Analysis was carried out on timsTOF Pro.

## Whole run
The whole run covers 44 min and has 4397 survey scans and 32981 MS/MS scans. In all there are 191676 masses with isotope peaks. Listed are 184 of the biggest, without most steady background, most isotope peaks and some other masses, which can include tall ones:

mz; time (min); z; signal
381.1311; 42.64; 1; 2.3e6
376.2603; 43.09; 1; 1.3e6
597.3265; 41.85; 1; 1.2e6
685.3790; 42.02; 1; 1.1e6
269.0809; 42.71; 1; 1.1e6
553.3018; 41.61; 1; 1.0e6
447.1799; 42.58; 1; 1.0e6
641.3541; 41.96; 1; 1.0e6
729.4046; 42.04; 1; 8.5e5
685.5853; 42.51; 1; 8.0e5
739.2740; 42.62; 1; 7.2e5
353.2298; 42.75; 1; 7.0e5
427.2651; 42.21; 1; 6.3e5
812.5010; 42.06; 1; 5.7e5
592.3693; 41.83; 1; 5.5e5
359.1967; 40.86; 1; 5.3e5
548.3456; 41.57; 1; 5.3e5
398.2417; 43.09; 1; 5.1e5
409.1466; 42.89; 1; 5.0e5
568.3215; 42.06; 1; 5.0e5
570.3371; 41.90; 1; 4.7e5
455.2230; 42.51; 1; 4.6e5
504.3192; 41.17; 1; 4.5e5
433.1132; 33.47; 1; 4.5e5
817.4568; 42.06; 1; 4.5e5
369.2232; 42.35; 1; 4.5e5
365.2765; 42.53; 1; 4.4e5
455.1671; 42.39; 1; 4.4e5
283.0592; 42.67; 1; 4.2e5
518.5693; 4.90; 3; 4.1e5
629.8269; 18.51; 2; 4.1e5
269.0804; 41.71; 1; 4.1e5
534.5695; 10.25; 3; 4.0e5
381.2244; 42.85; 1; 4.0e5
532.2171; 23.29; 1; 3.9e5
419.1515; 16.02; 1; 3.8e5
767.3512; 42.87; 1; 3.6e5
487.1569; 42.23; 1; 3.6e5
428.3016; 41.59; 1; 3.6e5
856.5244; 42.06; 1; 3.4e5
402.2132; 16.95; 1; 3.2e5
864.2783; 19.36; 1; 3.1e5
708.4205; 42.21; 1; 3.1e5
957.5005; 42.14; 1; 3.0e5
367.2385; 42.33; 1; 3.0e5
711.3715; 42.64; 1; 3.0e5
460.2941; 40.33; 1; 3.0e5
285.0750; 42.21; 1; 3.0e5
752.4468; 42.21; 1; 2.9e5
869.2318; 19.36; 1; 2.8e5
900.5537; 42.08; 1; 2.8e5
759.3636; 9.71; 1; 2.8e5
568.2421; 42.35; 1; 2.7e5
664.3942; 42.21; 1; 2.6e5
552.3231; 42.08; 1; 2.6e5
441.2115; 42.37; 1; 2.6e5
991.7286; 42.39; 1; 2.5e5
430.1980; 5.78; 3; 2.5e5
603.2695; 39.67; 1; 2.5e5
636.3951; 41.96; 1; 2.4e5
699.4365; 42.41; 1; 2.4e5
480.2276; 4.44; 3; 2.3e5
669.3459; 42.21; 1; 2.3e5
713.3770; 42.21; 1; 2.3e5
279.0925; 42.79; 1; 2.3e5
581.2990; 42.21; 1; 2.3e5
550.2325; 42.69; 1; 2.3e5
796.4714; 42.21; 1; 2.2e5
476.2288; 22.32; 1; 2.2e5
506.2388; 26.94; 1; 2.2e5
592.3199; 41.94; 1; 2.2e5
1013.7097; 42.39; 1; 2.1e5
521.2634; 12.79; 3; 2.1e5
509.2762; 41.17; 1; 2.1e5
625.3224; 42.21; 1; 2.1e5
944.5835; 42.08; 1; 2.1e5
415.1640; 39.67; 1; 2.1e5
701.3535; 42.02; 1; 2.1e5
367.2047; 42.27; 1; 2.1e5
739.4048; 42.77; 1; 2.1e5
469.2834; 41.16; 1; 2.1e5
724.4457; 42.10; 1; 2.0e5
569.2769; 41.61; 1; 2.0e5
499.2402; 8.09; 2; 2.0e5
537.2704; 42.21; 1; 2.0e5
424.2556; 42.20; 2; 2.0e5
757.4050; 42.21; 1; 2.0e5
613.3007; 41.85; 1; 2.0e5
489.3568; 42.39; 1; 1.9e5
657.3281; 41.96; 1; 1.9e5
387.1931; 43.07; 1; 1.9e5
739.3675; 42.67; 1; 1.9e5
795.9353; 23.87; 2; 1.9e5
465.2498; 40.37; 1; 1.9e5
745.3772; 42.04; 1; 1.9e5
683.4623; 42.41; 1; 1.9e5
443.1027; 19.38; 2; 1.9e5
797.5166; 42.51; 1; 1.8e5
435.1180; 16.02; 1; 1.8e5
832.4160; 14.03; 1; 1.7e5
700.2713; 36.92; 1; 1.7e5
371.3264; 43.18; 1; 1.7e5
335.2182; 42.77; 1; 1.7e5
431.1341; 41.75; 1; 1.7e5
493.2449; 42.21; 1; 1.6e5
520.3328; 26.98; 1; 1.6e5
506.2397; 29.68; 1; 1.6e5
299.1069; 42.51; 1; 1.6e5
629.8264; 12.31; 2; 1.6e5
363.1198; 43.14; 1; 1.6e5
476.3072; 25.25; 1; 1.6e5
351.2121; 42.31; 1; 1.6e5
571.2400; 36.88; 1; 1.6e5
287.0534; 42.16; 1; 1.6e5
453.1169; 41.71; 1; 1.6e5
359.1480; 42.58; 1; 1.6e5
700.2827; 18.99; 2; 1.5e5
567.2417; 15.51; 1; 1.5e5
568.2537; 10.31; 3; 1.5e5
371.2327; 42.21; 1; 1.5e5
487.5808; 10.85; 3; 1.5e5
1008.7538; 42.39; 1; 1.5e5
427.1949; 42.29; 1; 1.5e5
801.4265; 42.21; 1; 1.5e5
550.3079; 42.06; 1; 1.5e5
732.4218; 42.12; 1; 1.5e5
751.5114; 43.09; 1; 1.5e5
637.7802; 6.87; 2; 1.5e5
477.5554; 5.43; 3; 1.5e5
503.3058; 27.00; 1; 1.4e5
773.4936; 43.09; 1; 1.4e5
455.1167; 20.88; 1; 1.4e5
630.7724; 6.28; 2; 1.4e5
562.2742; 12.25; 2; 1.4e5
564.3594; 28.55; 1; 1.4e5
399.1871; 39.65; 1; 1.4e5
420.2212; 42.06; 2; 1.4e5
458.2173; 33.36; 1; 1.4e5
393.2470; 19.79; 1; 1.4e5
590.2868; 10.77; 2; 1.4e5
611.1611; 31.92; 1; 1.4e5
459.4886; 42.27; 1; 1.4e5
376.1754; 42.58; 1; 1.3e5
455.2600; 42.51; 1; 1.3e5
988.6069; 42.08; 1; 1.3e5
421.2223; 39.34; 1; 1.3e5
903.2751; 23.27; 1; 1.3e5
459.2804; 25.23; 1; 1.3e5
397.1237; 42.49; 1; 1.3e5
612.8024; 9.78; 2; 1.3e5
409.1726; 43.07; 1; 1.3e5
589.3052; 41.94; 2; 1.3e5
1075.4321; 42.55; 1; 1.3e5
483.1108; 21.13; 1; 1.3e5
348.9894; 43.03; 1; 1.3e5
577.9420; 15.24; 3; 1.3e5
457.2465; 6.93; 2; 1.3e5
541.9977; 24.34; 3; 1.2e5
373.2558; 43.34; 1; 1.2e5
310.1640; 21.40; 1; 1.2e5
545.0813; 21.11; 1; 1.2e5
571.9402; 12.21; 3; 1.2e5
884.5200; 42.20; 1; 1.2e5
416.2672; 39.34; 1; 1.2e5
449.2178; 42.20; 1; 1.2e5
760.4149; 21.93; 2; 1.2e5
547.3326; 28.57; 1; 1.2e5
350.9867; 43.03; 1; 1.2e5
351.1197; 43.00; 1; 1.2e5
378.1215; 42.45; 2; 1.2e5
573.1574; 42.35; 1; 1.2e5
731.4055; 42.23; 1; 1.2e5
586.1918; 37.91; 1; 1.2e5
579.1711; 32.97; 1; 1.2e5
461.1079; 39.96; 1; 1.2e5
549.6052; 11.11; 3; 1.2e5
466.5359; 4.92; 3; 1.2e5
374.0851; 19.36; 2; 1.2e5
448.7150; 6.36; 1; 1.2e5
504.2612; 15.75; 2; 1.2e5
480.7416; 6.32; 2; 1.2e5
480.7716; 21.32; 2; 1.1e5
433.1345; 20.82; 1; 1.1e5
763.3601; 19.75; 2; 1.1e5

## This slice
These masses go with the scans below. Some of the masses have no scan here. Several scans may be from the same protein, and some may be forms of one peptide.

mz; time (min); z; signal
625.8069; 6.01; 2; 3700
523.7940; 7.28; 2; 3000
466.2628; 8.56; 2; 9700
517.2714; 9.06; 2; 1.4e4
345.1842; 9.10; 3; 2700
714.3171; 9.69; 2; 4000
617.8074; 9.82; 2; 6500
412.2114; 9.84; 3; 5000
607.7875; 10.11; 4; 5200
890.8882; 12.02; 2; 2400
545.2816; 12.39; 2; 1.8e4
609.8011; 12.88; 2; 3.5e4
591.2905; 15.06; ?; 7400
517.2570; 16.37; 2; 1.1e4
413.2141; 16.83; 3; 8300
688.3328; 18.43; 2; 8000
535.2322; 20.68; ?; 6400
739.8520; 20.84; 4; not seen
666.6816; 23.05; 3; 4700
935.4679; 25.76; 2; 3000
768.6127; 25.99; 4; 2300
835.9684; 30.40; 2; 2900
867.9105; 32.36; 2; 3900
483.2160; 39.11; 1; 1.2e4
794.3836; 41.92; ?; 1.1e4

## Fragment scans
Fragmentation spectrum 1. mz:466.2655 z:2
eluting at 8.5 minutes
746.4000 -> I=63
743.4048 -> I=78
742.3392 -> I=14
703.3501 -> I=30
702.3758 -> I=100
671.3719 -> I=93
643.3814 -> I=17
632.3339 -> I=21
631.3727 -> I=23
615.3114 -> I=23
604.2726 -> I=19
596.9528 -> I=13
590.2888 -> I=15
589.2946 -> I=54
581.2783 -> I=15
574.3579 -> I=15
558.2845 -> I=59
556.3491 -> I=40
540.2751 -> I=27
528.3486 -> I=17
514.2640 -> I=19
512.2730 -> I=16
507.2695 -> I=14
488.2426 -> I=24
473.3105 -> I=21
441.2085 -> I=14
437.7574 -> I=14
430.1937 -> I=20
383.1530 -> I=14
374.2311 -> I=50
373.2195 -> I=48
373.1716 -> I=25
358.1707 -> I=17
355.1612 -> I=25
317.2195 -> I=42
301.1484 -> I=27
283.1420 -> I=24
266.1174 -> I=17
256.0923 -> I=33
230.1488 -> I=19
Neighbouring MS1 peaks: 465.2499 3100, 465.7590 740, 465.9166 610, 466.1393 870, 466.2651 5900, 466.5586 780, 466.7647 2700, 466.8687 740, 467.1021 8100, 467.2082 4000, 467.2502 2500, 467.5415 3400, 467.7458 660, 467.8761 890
Peak annotations:
mz,ion
373.2195,y3
488.2426,y4
589.2946,y5
702.3758,y6
230.1488,b2
Rank 1: TKLTDPTR (prob. 0.99)

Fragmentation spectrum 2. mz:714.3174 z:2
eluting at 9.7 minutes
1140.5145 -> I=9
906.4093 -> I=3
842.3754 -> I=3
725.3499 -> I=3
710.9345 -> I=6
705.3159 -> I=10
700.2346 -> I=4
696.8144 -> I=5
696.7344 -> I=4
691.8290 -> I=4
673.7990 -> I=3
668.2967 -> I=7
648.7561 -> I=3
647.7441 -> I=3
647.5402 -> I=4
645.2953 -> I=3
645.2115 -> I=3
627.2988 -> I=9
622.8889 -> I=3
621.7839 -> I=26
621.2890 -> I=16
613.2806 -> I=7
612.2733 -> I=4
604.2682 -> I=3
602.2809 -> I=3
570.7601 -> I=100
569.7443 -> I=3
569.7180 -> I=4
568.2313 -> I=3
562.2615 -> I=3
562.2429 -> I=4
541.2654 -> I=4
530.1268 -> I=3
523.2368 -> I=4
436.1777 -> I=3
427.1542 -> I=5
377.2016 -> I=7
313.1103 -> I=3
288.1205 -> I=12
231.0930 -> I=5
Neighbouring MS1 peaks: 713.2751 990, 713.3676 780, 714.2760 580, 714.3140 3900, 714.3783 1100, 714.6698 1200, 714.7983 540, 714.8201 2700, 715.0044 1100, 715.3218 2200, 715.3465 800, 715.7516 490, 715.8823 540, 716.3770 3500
Peak annotations:
mz,ion
377.2016,y3
627.2988,y5
842.3754,y7
1140.5145,y10
570.7601,y10^2
621.2890,y11^2
288.1205,b3
523.2368,y4-NH3
562.2429,y10-NH3^2
612.2733,y11-H2O^2
568.2313,b6-H2O
705.3159,precursor-H2O^2
Rank 1: GETPSNQSSYTEK (prob. 0.90)

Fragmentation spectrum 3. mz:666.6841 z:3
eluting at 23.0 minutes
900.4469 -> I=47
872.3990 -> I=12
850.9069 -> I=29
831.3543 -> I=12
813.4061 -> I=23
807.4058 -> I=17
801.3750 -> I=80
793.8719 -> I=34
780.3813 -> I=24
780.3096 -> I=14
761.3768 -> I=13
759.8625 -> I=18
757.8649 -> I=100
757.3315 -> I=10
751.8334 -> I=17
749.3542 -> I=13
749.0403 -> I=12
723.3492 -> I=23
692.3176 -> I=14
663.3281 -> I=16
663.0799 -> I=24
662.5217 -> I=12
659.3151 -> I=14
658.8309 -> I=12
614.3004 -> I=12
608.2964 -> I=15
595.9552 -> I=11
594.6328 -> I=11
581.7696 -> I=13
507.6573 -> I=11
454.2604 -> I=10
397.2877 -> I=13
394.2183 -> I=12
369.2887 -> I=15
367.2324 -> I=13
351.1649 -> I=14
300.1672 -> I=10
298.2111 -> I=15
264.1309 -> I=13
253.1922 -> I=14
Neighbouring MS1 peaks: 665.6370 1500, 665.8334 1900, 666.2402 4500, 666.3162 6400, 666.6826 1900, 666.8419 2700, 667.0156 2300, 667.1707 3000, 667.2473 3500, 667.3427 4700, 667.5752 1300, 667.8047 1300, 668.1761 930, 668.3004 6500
Peak annotations:
mz,ion
872.3990,y7
608.2964,y10^2
757.8649,y13^2
801.3750,y14^2
850.9069,y15^2
900.4469,y16^2
298.2111,b3
397.2877,b4
394.2183,y3-H2O
749.3542,y13-NH3^2
Rank 1: VVVVSPTTTEINQSMQHK (prob. 0.90)

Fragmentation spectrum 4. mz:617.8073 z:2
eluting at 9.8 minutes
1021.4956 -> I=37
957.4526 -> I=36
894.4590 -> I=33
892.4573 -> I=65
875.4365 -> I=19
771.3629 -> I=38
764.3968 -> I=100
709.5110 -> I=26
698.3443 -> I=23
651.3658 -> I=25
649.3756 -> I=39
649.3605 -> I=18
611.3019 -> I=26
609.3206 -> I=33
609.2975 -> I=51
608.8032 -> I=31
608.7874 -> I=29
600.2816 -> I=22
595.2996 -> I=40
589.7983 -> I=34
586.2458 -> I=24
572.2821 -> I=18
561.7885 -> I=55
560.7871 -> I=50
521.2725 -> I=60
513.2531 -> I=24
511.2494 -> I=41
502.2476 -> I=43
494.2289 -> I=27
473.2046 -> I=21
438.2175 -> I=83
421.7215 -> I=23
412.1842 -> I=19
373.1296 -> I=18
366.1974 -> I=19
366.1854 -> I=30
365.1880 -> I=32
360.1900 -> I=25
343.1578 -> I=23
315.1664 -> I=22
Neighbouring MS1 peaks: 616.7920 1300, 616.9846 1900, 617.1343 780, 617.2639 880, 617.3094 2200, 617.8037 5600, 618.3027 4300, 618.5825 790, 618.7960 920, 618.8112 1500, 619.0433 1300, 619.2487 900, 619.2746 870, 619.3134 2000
Peak annotations:
mz,ion
365.1880,y3
521.2725,y5
649.3756,y6
764.3968,y7
892.4573,y8
1021.4956,y9
511.2494,y9^2
560.7871,y10^2
343.1578,b4
586.2458,b6
771.3629,b8
957.4526,b10
875.4365,y8-NH3
438.2175,y8-NH3^2
502.2476,y9-H2O^2
315.1664,a4
608.8032,precursor-H2O^2
609.2975,precursor-NH3^2
Rank 1: GGVEQDKGVSMK (prob. 0.99)

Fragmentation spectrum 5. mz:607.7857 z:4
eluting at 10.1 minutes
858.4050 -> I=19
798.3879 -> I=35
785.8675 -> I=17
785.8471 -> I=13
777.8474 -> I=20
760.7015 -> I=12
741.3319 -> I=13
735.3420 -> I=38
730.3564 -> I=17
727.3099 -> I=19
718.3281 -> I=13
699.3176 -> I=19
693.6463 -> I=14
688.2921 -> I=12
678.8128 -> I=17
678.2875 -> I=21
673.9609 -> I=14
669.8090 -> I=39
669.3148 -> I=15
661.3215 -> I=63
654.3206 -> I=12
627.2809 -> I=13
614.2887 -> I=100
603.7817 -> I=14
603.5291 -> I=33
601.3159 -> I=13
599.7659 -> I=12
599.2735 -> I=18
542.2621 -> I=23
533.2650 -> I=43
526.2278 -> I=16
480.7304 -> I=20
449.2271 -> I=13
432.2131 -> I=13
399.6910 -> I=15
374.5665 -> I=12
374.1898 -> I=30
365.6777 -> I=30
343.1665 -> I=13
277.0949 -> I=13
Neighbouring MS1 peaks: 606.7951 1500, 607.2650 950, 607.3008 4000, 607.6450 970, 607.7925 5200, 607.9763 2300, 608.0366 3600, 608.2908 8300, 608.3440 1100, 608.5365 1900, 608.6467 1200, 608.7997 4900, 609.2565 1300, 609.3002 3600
Peak annotations:
mz,ion
432.2131,y4
533.2650,y5
661.3215,y6
798.3879,y7
399.6910,y7^2
449.2271,y8^2
542.2621,y10^2
614.2887,y12^2
735.3420,y14^2
785.8675,y15^2
699.3176,y20^3
730.3564,b7
365.6777,b7^2
858.4050,b8
343.1665,y3-H2O
669.3148,y13-H2O^2
669.8090,y13-NH3^2
599.2735,b6-NH3
603.5291,precursor-NH3^4
526.2278,int(PGENQ)
603.7817,precursor-NH3^4 13C
Rank 1: FGKPGENQTNQGSGEVHQTAGER (prob. 0.99)

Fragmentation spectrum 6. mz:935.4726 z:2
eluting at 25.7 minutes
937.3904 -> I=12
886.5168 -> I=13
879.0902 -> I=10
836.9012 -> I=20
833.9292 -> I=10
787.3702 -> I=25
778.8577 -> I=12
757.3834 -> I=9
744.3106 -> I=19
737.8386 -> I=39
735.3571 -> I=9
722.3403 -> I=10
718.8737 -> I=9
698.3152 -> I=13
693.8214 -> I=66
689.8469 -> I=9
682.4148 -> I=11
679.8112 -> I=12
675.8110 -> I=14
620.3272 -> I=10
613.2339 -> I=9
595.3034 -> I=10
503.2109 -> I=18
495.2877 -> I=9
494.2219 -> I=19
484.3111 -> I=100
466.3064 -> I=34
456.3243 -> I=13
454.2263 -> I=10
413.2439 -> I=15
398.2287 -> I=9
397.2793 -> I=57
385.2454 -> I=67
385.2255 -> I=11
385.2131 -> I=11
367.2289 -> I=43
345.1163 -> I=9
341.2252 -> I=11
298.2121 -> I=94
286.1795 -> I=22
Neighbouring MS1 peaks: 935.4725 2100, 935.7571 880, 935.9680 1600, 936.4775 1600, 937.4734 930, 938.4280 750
Against scan 3, the neutral mass is about 128.10 Da lighter. Shared peaks include scan 3's b3 and b4. Shifted by that mass, divided by the ion's charge: scan 3's y7 to 744.3106 (y6 here), y13^2 to 693.8214 (y12^2 here).
Peak annotations:
mz,ion
744.3106,y6
693.8214,y12^2
298.2121,b3
397.2793,b4
484.3111,b5
682.4148,b7
613.2339,y5-NH3
466.3064,b5-H2O
385.2454,int(VVVS)
Rank 1: VVVVSPTTTEINQSMQH (prob. 0.85) / something else (prob. 0.15)

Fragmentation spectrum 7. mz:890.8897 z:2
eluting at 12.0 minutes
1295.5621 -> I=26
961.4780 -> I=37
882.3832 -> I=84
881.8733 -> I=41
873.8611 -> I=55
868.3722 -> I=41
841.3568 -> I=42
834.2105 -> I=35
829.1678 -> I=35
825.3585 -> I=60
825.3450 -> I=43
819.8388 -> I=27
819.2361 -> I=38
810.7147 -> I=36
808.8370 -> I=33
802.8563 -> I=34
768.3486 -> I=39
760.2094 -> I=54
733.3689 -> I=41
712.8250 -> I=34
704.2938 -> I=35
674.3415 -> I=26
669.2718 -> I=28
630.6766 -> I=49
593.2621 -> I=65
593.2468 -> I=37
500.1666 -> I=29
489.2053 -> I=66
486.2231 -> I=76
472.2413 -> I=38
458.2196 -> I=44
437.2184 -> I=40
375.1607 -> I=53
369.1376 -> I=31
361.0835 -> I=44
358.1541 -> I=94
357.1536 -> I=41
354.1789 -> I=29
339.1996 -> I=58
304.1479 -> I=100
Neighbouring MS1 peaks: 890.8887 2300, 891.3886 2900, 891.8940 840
Peak annotations:
mz,ion
375.1607,y3
489.2053,y4
1295.5621,y11
841.3568,y14^2
358.1541,b3
486.2231,b4
961.4780,b8
357.1536,y3-H2O
472.2413,b8-H2O^2
881.8733,precursor-H2O^2
882.3832,precursor-NH3^2
354.1789,int(QPQ)
Rank 1: VEEQPQLHDESNQNN (prob. 0.90)

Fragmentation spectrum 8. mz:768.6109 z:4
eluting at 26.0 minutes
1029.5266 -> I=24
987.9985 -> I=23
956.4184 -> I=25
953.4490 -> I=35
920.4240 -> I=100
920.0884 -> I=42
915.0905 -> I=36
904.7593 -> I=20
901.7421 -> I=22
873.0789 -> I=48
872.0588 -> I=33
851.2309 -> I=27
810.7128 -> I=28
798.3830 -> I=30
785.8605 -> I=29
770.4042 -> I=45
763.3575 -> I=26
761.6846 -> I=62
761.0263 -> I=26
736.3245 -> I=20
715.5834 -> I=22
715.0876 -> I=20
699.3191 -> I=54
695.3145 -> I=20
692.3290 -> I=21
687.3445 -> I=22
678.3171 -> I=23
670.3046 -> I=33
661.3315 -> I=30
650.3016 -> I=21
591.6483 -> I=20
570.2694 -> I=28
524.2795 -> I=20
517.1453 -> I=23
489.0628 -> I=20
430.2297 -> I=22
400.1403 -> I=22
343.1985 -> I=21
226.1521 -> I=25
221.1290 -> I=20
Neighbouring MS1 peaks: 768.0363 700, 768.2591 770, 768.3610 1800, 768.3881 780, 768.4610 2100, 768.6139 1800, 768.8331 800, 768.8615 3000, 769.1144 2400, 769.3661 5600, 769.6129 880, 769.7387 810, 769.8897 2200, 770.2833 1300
Compared with scan 5, this peptide measures about 643.30 Da heavier. Recurring here: scan 5's y6, y7, y15^2 and y20^3.
Peak annotations:
mz,ion
661.3315,y6
798.3830,y7
678.3171,y13^2
785.8605,y15^2
699.3191,y20^3
761.0263,y22^3
872.0588,y24^3
920.0884,y26^3
715.0876,y27^4
343.1985,int(VVGS)
920.4240,y26^3 13C
Rank 1: DVVGSWFGKPGENQTNQGSGEVHQTAGER (prob. 0.90)

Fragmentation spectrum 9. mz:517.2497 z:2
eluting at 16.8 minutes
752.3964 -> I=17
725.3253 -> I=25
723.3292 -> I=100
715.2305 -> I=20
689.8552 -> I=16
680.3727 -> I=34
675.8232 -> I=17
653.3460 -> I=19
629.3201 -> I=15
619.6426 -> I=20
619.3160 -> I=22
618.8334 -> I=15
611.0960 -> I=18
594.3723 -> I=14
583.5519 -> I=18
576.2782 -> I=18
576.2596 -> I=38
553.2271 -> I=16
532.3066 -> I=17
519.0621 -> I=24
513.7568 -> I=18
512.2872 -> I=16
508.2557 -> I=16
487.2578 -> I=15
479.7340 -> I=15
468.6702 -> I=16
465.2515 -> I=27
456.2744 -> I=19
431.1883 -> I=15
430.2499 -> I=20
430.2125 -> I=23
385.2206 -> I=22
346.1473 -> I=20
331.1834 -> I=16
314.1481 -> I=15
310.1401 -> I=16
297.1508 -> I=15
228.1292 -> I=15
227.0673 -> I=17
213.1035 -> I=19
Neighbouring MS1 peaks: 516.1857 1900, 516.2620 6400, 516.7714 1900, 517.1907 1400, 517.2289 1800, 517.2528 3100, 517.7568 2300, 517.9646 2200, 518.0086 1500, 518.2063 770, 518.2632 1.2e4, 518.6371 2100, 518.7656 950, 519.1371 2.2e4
Peak annotations:
mz,ion
576.2596,y6
723.3292,y7
479.7340,y10-H2O^2
508.2557,precursor-H2O^2
Rank 1: GGPVFGAGKDE (prob. 0.60) / something else (prob. 0.40)

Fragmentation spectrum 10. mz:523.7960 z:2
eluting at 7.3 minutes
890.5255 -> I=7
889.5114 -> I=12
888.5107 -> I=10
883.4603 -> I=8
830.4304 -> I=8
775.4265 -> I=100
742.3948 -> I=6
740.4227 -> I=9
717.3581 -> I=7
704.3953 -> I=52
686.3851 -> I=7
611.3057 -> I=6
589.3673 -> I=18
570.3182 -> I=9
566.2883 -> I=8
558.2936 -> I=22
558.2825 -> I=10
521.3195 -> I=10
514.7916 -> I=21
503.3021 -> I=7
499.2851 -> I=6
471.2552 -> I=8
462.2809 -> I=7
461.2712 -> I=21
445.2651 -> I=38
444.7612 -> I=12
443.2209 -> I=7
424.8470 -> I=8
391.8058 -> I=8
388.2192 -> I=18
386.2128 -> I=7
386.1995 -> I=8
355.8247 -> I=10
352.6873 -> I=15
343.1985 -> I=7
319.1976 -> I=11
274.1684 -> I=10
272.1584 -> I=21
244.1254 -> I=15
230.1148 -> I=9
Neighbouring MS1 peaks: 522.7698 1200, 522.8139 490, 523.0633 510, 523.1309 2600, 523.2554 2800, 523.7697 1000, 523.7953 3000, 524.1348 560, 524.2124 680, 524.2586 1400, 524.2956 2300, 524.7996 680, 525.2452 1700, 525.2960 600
Peak annotations:
mz,ion
319.1976,y3
461.2712,y5
589.3673,y6
704.3953,y7
775.4265,y8
388.2192,y8^2
888.5107,y9
444.7612,y9^2
272.1584,b3
343.1985,b4
686.3851,y7-H2O
883.4603,b10-NH3
514.7916,precursor-H2O^2
Rank 1: SAIADKAATAK (prob. 0.99)

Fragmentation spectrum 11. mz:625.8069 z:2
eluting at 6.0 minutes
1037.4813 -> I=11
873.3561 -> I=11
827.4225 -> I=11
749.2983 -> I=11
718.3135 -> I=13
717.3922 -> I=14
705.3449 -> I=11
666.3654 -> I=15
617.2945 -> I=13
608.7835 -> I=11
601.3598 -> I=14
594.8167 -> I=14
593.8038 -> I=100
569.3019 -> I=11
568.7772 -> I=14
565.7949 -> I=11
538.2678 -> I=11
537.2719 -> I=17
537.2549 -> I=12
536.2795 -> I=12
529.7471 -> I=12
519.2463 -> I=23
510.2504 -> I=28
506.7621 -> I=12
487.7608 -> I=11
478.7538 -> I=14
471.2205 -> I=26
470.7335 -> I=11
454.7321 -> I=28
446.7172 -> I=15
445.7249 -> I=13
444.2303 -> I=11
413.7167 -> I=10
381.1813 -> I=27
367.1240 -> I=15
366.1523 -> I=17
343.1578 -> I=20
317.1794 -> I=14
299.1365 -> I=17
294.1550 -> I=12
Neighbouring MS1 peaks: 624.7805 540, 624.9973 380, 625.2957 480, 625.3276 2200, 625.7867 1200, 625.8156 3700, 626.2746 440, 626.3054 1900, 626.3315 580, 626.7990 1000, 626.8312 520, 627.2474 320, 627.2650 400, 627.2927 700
Against scan 4, this peptide measures about 16.00 Da heavier. The peaks in common include scan 4's b4. Moved by the same mass, divided by the ion's charge: that scan's y3 to 381.1813, y5 to 537.2719, y9 to 1037.4813, y9^2 to 519.2463, y10^2 to 568.7772.
Peak annotations:
mz,ion
381.1813,y3
537.2719,y5
454.7321,y8^2
1037.4813,y9
519.2463,y9^2
568.7772,y10^2
343.1578,b4
471.2205,b5
317.1794,y3-CH4SO
445.7249,y8-H2O^2
510.2504,y9-H2O^2
593.8038,precursor-CH4SO^2
617.2945,precursor-NH3^2
Rank 1: GGVEQDKGVSM(+15.99)K (prob. 0.99)

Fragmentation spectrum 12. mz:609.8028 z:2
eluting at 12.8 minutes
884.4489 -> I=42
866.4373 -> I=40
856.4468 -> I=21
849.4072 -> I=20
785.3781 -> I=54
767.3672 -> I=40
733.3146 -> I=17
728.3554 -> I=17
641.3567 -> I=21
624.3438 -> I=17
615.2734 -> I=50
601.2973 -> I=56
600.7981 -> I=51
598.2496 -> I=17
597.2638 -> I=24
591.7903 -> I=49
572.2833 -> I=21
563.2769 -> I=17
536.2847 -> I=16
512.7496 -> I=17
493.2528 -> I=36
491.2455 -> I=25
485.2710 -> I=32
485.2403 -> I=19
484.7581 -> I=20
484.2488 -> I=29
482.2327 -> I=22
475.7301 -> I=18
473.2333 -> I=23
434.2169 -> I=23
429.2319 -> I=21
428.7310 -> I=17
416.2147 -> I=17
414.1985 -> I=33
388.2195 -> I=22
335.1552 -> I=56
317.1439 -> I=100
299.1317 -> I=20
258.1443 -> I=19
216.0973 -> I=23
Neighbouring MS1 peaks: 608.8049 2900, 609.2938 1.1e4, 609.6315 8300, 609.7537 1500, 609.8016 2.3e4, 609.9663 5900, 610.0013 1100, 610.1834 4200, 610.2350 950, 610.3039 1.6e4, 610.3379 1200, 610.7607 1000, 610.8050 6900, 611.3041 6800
Peak annotations:
mz,ion
335.1552,y4
491.2455,y6
615.2734,b5
728.3554,b6
785.3781,b7
884.4489,b8
493.2528,b9^2
572.2833,b11^2
317.1439,y4-H2O
416.2147,y5-H2O
473.2333,y6-H2O
482.2327,b4-H2O
597.2638,b5-H2O
598.2496,b5-NH3
767.3672,b7-H2O
866.4373,b8-H2O
484.2488,b9-H2O^2
512.7496,b10-H2O^2
563.2769,b11-H2O^2
216.0973,a2
856.4468,a8
600.7981,precursor-H2O^2
258.1443,int(GVT)
414.1985,int(QDLG)
485.2710,int(KQDL)
601.2973,precursor-H2O^2 13C
Rank 1: ENKQDLGVTGTG (prob. 0.99)

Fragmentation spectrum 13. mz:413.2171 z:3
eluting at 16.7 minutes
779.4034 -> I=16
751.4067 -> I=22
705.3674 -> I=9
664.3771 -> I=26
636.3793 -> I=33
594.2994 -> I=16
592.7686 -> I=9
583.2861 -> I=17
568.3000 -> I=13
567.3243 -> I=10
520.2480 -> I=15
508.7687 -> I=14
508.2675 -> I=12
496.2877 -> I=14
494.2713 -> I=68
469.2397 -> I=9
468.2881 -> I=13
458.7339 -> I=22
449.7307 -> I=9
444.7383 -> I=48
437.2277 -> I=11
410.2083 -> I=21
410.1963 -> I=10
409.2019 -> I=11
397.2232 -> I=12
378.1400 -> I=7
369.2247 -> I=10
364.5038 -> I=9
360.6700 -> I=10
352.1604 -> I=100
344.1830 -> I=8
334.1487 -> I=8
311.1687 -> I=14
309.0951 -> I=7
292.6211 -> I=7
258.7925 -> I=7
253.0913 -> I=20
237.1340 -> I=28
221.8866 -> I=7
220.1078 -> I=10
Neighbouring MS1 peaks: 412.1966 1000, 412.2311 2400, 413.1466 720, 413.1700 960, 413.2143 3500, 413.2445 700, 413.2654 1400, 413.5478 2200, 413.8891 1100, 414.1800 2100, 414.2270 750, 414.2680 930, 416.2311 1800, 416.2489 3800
Peak annotations:
mz,ion
237.1340,b2
352.1604,b3
520.2480,b5
705.3674,b7
410.2083,b9^2
458.7339,b10^2
508.2675,b11^2
334.1487,b3-H2O
344.1830,b7-H2O^2
449.7307,b10-H2O^2
311.1687,int(GGPV)
508.7687,b11^2 13C
Rank 1: VHDPAGKGGPVFG (prob. 0.99)

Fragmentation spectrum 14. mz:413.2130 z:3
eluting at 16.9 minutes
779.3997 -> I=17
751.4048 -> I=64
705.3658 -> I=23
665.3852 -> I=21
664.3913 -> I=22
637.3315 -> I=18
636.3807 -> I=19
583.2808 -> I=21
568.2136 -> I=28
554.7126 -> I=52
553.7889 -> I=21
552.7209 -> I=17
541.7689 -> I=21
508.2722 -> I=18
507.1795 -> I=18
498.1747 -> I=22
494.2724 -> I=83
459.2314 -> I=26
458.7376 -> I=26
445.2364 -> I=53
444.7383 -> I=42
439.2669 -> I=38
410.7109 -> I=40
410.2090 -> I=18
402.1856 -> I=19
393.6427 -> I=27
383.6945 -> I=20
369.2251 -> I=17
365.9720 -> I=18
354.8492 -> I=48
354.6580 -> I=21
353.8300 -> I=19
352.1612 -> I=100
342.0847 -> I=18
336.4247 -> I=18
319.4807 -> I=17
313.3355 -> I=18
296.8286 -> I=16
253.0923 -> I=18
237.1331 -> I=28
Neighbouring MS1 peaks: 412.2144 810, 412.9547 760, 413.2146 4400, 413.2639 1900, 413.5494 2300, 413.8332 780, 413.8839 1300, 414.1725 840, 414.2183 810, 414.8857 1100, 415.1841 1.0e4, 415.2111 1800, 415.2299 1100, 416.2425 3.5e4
Same precursor as scan 13 and at about the same time. Shared peaks include that scan's b2, b3, b7, b9^2, b10^2 and b11^2.
Peak annotations:
mz,ion
237.1331,b2
352.1612,b3
705.3658,b7
410.2090,b9^2
458.7376,b10^2
508.2722,b11^2
Rank 1: VHDPAGKGGPVFG (prob. 0.99)

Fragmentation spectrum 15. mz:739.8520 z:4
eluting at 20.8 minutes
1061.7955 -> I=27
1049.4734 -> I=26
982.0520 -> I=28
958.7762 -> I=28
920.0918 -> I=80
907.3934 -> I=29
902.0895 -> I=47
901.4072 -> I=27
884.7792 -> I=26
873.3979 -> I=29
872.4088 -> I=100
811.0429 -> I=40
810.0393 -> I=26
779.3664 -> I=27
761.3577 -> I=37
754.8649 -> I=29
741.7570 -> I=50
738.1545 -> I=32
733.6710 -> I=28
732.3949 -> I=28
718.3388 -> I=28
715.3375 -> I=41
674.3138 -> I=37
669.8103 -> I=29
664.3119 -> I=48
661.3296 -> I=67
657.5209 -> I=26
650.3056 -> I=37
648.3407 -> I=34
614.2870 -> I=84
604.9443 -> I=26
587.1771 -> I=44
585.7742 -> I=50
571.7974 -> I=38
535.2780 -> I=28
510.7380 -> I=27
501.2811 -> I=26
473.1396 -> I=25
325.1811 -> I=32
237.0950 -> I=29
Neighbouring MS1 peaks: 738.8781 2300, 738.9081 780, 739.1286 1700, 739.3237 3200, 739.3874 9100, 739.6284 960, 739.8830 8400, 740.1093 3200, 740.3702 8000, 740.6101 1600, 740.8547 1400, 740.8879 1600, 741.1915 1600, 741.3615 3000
Peak annotations:
mz,ion
661.3296,y6
585.7742,y11^2
614.2870,y12^2
604.9443,y17^3
810.0393,y23^3
920.0918,y26^3
669.8103,y13-NH3^2
325.1811,b4-H2O
Rank 1: VVGSWFGKPGENQTNQGSGEVHQTAGER (prob. 0.60) / something else (prob. 0.40)

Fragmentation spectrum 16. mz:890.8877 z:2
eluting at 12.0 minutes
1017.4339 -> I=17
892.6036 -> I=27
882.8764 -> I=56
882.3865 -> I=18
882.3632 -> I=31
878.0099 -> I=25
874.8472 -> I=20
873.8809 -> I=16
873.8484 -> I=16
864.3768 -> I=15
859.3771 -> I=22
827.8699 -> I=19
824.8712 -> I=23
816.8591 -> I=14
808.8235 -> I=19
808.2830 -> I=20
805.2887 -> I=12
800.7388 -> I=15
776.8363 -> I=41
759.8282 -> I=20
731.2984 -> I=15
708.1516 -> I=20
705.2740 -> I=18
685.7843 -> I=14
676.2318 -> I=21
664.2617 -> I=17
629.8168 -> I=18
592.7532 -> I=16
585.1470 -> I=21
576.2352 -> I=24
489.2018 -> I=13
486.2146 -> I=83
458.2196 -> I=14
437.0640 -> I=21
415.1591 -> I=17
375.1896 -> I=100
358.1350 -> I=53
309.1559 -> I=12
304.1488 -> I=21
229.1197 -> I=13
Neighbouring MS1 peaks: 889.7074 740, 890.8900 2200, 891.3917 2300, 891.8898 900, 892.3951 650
Peak annotations:
mz,ion
489.2018,y4
576.2352,y5
705.2740,y6
776.8363,y13^2
229.1197,b2
486.2146,b4
824.8712,b14^2
358.1350,y3-NH3
458.2196,a4
882.3865,precursor-NH3^2
Rank 1: VEEQPQLHDESNQNN (prob. 0.50) / something else (prob. 0.50)

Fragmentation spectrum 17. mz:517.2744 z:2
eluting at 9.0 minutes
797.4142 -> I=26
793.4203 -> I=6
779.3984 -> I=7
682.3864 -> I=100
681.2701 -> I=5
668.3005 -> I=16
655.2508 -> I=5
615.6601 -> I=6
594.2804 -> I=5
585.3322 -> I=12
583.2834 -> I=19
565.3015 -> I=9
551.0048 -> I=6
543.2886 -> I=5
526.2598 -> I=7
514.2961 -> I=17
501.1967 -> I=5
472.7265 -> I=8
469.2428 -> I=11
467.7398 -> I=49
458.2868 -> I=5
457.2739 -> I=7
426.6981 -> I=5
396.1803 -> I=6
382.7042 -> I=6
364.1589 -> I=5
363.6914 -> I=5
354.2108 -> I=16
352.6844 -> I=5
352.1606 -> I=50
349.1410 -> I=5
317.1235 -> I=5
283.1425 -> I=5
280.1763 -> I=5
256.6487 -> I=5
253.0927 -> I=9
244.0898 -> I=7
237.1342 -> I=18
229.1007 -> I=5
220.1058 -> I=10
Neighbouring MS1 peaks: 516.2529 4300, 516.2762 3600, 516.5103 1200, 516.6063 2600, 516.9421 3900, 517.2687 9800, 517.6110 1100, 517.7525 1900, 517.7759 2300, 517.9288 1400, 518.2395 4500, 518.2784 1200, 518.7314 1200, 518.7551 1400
Peak annotations:
mz,ion
457.2739,y5
514.2961,y6
585.3322,y7
682.3864,y8
797.4142,y9
467.7398,y10^2
237.1342,b2
352.1606,b3
779.3984,y9-H2O
253.0927,int(HD)
354.2108,int(PAGK)
Rank 1: VHDPAGKGGPV (prob. 0.99)

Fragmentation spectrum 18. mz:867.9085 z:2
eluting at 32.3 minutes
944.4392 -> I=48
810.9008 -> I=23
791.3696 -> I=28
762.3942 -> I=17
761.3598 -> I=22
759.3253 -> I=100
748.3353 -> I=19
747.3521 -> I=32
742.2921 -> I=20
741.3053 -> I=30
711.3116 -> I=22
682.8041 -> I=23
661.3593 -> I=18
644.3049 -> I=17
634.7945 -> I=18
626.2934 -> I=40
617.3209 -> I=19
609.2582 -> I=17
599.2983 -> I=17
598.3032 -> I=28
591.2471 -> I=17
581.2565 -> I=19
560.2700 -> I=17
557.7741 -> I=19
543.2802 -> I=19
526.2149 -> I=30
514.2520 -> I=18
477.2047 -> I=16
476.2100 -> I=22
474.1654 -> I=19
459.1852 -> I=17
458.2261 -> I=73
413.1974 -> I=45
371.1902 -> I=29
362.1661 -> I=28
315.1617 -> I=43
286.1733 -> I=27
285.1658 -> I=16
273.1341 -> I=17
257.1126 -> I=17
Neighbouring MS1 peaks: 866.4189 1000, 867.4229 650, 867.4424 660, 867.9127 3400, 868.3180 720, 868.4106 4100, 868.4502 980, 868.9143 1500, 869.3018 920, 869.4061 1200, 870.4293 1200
Peak annotations:
mz,ion
362.1661,y3
476.2100,y4
759.3253,y7
944.4392,y9
682.8041,y12^2
371.1902,b4
458.2261,b5
644.3049,b6
791.3696,b7
459.1852,y4-NH3
741.3053,y7-H2O
742.2921,y7-NH3
626.2934,b6-H2O
286.1733,a3
Rank 1: DVVGSWFGKPGENQTN (prob. 0.90)

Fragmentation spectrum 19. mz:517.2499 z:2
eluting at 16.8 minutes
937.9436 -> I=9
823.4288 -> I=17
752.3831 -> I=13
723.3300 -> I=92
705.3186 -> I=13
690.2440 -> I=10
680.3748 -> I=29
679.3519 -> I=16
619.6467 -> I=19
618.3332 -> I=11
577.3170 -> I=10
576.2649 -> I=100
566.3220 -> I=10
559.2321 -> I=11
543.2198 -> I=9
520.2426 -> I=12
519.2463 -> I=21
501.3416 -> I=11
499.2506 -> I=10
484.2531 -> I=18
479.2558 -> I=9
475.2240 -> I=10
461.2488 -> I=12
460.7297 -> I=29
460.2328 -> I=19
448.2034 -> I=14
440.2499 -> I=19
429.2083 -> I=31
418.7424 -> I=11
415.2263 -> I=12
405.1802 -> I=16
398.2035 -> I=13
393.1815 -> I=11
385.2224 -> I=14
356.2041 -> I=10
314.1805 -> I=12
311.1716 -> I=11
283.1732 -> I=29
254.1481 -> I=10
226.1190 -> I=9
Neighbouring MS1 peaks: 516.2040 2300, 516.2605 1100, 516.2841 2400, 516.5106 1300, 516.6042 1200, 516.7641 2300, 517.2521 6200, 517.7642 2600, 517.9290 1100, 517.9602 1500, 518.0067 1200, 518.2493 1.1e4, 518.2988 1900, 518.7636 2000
Peak annotations:
mz,ion
448.2034,y4
519.2463,y5
576.2649,y6
723.3300,y7
460.2328,y9^2
311.1716,b4
559.2321,y6-NH3
705.3186,y7-H2O
254.1481,int(GPV)
314.1805,int(GAGK)
Rank 1: GGPVFGAGKDE (prob. 0.99)

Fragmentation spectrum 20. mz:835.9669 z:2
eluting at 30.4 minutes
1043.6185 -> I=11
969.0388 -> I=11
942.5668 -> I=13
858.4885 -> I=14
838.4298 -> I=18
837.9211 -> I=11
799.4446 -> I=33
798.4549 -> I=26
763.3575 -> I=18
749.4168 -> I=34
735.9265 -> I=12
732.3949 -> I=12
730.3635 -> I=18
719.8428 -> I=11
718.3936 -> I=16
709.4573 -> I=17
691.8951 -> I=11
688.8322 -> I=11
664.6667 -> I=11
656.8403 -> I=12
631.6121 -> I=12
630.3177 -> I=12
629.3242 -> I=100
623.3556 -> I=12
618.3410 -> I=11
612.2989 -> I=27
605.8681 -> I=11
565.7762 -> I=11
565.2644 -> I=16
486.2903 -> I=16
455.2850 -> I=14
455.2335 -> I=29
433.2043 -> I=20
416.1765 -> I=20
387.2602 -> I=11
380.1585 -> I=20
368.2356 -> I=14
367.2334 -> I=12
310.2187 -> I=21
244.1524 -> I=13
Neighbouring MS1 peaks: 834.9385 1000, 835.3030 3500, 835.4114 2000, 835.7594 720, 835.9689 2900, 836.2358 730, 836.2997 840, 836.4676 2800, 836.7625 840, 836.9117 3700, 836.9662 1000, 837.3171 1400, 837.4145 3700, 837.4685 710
Peak annotations:
mz,ion
433.2043,y5
629.3242,y7
730.3635,y8
691.8951,b14^2
798.4549,b16^2
416.1765,y5-NH3
612.2989,y7-NH3
Rank 1: IAVSLTDKLTPVSGNVG (prob. 0.80) / something else (prob. 0.20)

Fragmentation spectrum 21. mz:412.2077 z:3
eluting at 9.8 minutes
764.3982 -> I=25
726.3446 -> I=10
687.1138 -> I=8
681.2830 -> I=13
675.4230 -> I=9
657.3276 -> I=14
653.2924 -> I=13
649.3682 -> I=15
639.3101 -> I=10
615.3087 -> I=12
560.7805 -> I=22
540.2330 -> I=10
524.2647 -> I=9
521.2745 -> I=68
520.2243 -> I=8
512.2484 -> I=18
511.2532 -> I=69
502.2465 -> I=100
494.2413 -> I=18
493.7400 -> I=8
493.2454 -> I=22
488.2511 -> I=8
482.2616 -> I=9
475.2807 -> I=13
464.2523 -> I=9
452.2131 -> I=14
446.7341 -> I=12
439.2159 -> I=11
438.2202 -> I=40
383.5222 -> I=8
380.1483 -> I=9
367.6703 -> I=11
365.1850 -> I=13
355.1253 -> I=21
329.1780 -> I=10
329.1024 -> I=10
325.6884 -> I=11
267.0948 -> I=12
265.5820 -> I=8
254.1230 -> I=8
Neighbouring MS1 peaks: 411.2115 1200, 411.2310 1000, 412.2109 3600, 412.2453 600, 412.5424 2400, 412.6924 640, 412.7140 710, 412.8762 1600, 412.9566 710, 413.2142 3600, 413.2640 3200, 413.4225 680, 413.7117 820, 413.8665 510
Same neutral mass as scan 4, at another charge and at about the same time. Shared peaks include that scan's y3, y5, y6, y7, y9^2 and y10^2.
Peak annotations:
mz,ion
365.1850,y3
464.2523,y4
521.2745,y5
649.3682,y6
764.3982,y7
446.7341,y8^2
511.2532,y9^2
560.7805,y10^2
438.2202,y8-NH3^2
502.2465,y9-H2O^2
Rank 1: GGVEQDKGVSMK (prob. 0.99)

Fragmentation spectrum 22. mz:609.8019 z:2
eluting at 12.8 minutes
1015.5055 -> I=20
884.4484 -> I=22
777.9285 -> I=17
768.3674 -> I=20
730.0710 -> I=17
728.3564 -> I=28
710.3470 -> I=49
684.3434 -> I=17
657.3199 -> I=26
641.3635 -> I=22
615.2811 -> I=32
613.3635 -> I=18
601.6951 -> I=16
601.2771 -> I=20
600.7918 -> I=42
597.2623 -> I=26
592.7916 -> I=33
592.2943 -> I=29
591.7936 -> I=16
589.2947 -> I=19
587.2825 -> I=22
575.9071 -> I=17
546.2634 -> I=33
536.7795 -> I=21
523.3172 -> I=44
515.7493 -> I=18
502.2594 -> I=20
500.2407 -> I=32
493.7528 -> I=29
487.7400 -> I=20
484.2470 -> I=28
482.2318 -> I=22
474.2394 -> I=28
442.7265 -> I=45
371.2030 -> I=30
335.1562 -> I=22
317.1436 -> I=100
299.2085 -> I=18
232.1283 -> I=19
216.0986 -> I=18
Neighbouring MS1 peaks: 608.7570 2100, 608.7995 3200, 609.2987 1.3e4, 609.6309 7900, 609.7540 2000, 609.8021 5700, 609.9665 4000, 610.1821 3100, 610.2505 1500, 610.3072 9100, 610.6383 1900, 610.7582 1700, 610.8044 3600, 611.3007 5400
The same precursor as scan 12 and at about the same time. The peaks in common include scan 12's b6, b8 and y4.
Peak annotations:
mz,ion
335.1562,y4
500.2407,b4
728.3564,b6
884.4484,b8
442.7265,b8^2
317.1436,y4-H2O
482.2318,b4-H2O
597.2623,b5-H2O
710.3470,b6-H2O
484.2470,b9-H2O^2
216.0986,a2
600.7918,precursor-H2O^2
371.2030,int(NKQ)
Rank 1: ENKQDLGVTGTG (prob. 0.90)

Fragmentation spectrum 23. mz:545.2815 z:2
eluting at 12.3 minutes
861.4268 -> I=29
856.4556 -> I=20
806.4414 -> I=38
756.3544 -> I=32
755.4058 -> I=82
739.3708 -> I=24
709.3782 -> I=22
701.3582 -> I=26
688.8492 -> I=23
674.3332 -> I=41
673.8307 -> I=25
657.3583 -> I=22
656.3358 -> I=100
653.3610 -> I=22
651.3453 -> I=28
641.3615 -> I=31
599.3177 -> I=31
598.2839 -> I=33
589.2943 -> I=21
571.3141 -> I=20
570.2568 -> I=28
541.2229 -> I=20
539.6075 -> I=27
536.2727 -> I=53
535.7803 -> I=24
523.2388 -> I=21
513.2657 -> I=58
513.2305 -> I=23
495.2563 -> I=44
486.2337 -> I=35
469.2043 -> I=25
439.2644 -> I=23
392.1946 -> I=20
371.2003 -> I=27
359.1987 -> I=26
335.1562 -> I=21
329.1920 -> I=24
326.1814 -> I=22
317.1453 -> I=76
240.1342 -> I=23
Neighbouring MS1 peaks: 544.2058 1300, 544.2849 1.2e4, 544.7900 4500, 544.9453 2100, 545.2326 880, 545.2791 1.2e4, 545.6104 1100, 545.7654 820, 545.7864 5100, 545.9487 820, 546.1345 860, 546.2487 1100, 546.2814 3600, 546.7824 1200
Compared with scan 22, this peptide measures about 129.04 Da lighter. Shared peaks include scan 22's y4. Shifted by that mass: that scan's b4 to 371.2003 (b3 here), b6 to 599.3177 (b5 here), b8 to 755.4058 (b7 here).
Peak annotations:
mz,ion
335.1562,y4
371.2003,b3
486.2337,b4
599.3177,b5
656.3358,b6
755.4058,b7
856.4556,b8
317.1453,y4-H2O
701.3582,y8-H2O
469.2043,b4-NH3
536.2727,precursor-H2O^2
Rank 1: NKQDLGVTGTG (prob. 0.99)

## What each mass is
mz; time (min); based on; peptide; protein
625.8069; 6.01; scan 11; GGVEQDKGVSM(+15.99)K; LIM domain-containing protein A-like isoform X1 (A0A1S2Z626)
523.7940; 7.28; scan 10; SAIADKAATAK; LIM domain-containing protein A-like isoform X1 (A0A1S2Z626)
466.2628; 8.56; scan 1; TKLTDPTR; LIM domain-containing protein A-like isoform X1 (A0A1S2Z626)
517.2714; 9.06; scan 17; VHDPAGKGGPV; Uncharacterized protein LOC101498325 (A0A3Q7XRS6)
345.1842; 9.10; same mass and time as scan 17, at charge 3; VHDPAGKGGPV; Uncharacterized protein LOC101498325 (A0A3Q7XRS6)
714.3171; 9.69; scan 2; GETPSNQSSYTEK; LIM domain-containing protein A-like isoform X1 (A0A1S2Z626)
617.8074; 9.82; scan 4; GGVEQDKGVSMK; LIM domain-containing protein A-like isoform X1 (A0A1S2Z626)
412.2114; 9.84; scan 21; GGVEQDKGVSMK; LIM domain-containing protein A-like isoform X1 (A0A1S2Z626)
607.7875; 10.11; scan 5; FGKPGENQTNQGSGEVHQTAGER; LIM domain-containing protein A-like isoform X1 (A0A1S2Z626)
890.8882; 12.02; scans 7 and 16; VEEQPQLHDESNQNN; LIM domain-containing protein A-like isoform X1 (A0A1S2Z626)
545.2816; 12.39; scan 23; NKQDLGVTGTG; Uncharacterized protein LOC101498325 (A0A3Q7XRS6)
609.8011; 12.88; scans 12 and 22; ENKQDLGVTGTG; Uncharacterized protein LOC101498325 (A0A3Q7XRS6)
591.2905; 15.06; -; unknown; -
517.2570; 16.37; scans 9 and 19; GGPVFGAGKDE; Uncharacterized protein LOC101498325 (A0A3Q7XRS6)
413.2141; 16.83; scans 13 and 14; VHDPAGKGGPVFG; Uncharacterized protein LOC101498325 (A0A3Q7XRS6)
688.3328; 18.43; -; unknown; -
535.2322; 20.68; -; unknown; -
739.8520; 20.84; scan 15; VVGSWFGKPGENQTNQGSGEVHQTAGER (uncertain); LIM domain-containing protein A-like isoform X1 (A0A1S2Z626), if the peptide is right
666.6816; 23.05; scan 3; VVVVSPTTTEINQSMQHK; LIM domain-containing protein A-like isoform X1 (A0A1S2Z626)
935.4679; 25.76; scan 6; VVVVSPTTTEINQSMQH; LIM domain-containing protein A-like isoform X1 (A0A1S2Z626)
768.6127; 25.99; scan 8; DVVGSWFGKPGENQTNQGSGEVHQTAGER; LIM domain-containing protein A-like isoform X1 (A0A1S2Z626)
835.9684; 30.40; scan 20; IAVSLTDKLTPVSGNVG (uncertain); LIM domain-containing protein A-like isoform X1 (A0A1S2Z626), if the peptide is right
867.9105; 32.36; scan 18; DVVGSWFGKPGENQTN; LIM domain-containing protein A-like isoform X1 (A0A1S2Z626)
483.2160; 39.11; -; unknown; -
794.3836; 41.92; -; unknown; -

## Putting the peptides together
- Scans 1, 2, 3, 4, 5, 6, 7, 8, 10, 11, 18 and 21: 10 peptides of LIM domain-containing protein A-like isoform X1 (LOC101511316, A0A1S2Z626). These scans cover residues 132-149, 179-186, 574-588, 599-609, 632-644, 782-793 and 869-897 of its 904 residues. Scans 15, 16 and 20 may belong here too.
- Scans 12, 13, 14, 17, 19, 22 and 23: 5 peptides of Uncharacterized protein LOC101498325 (LOC101498325, A0A3Q7XRS6). These scans cover residues 50-78 of its 78 residues. Scan 9 may belong here too.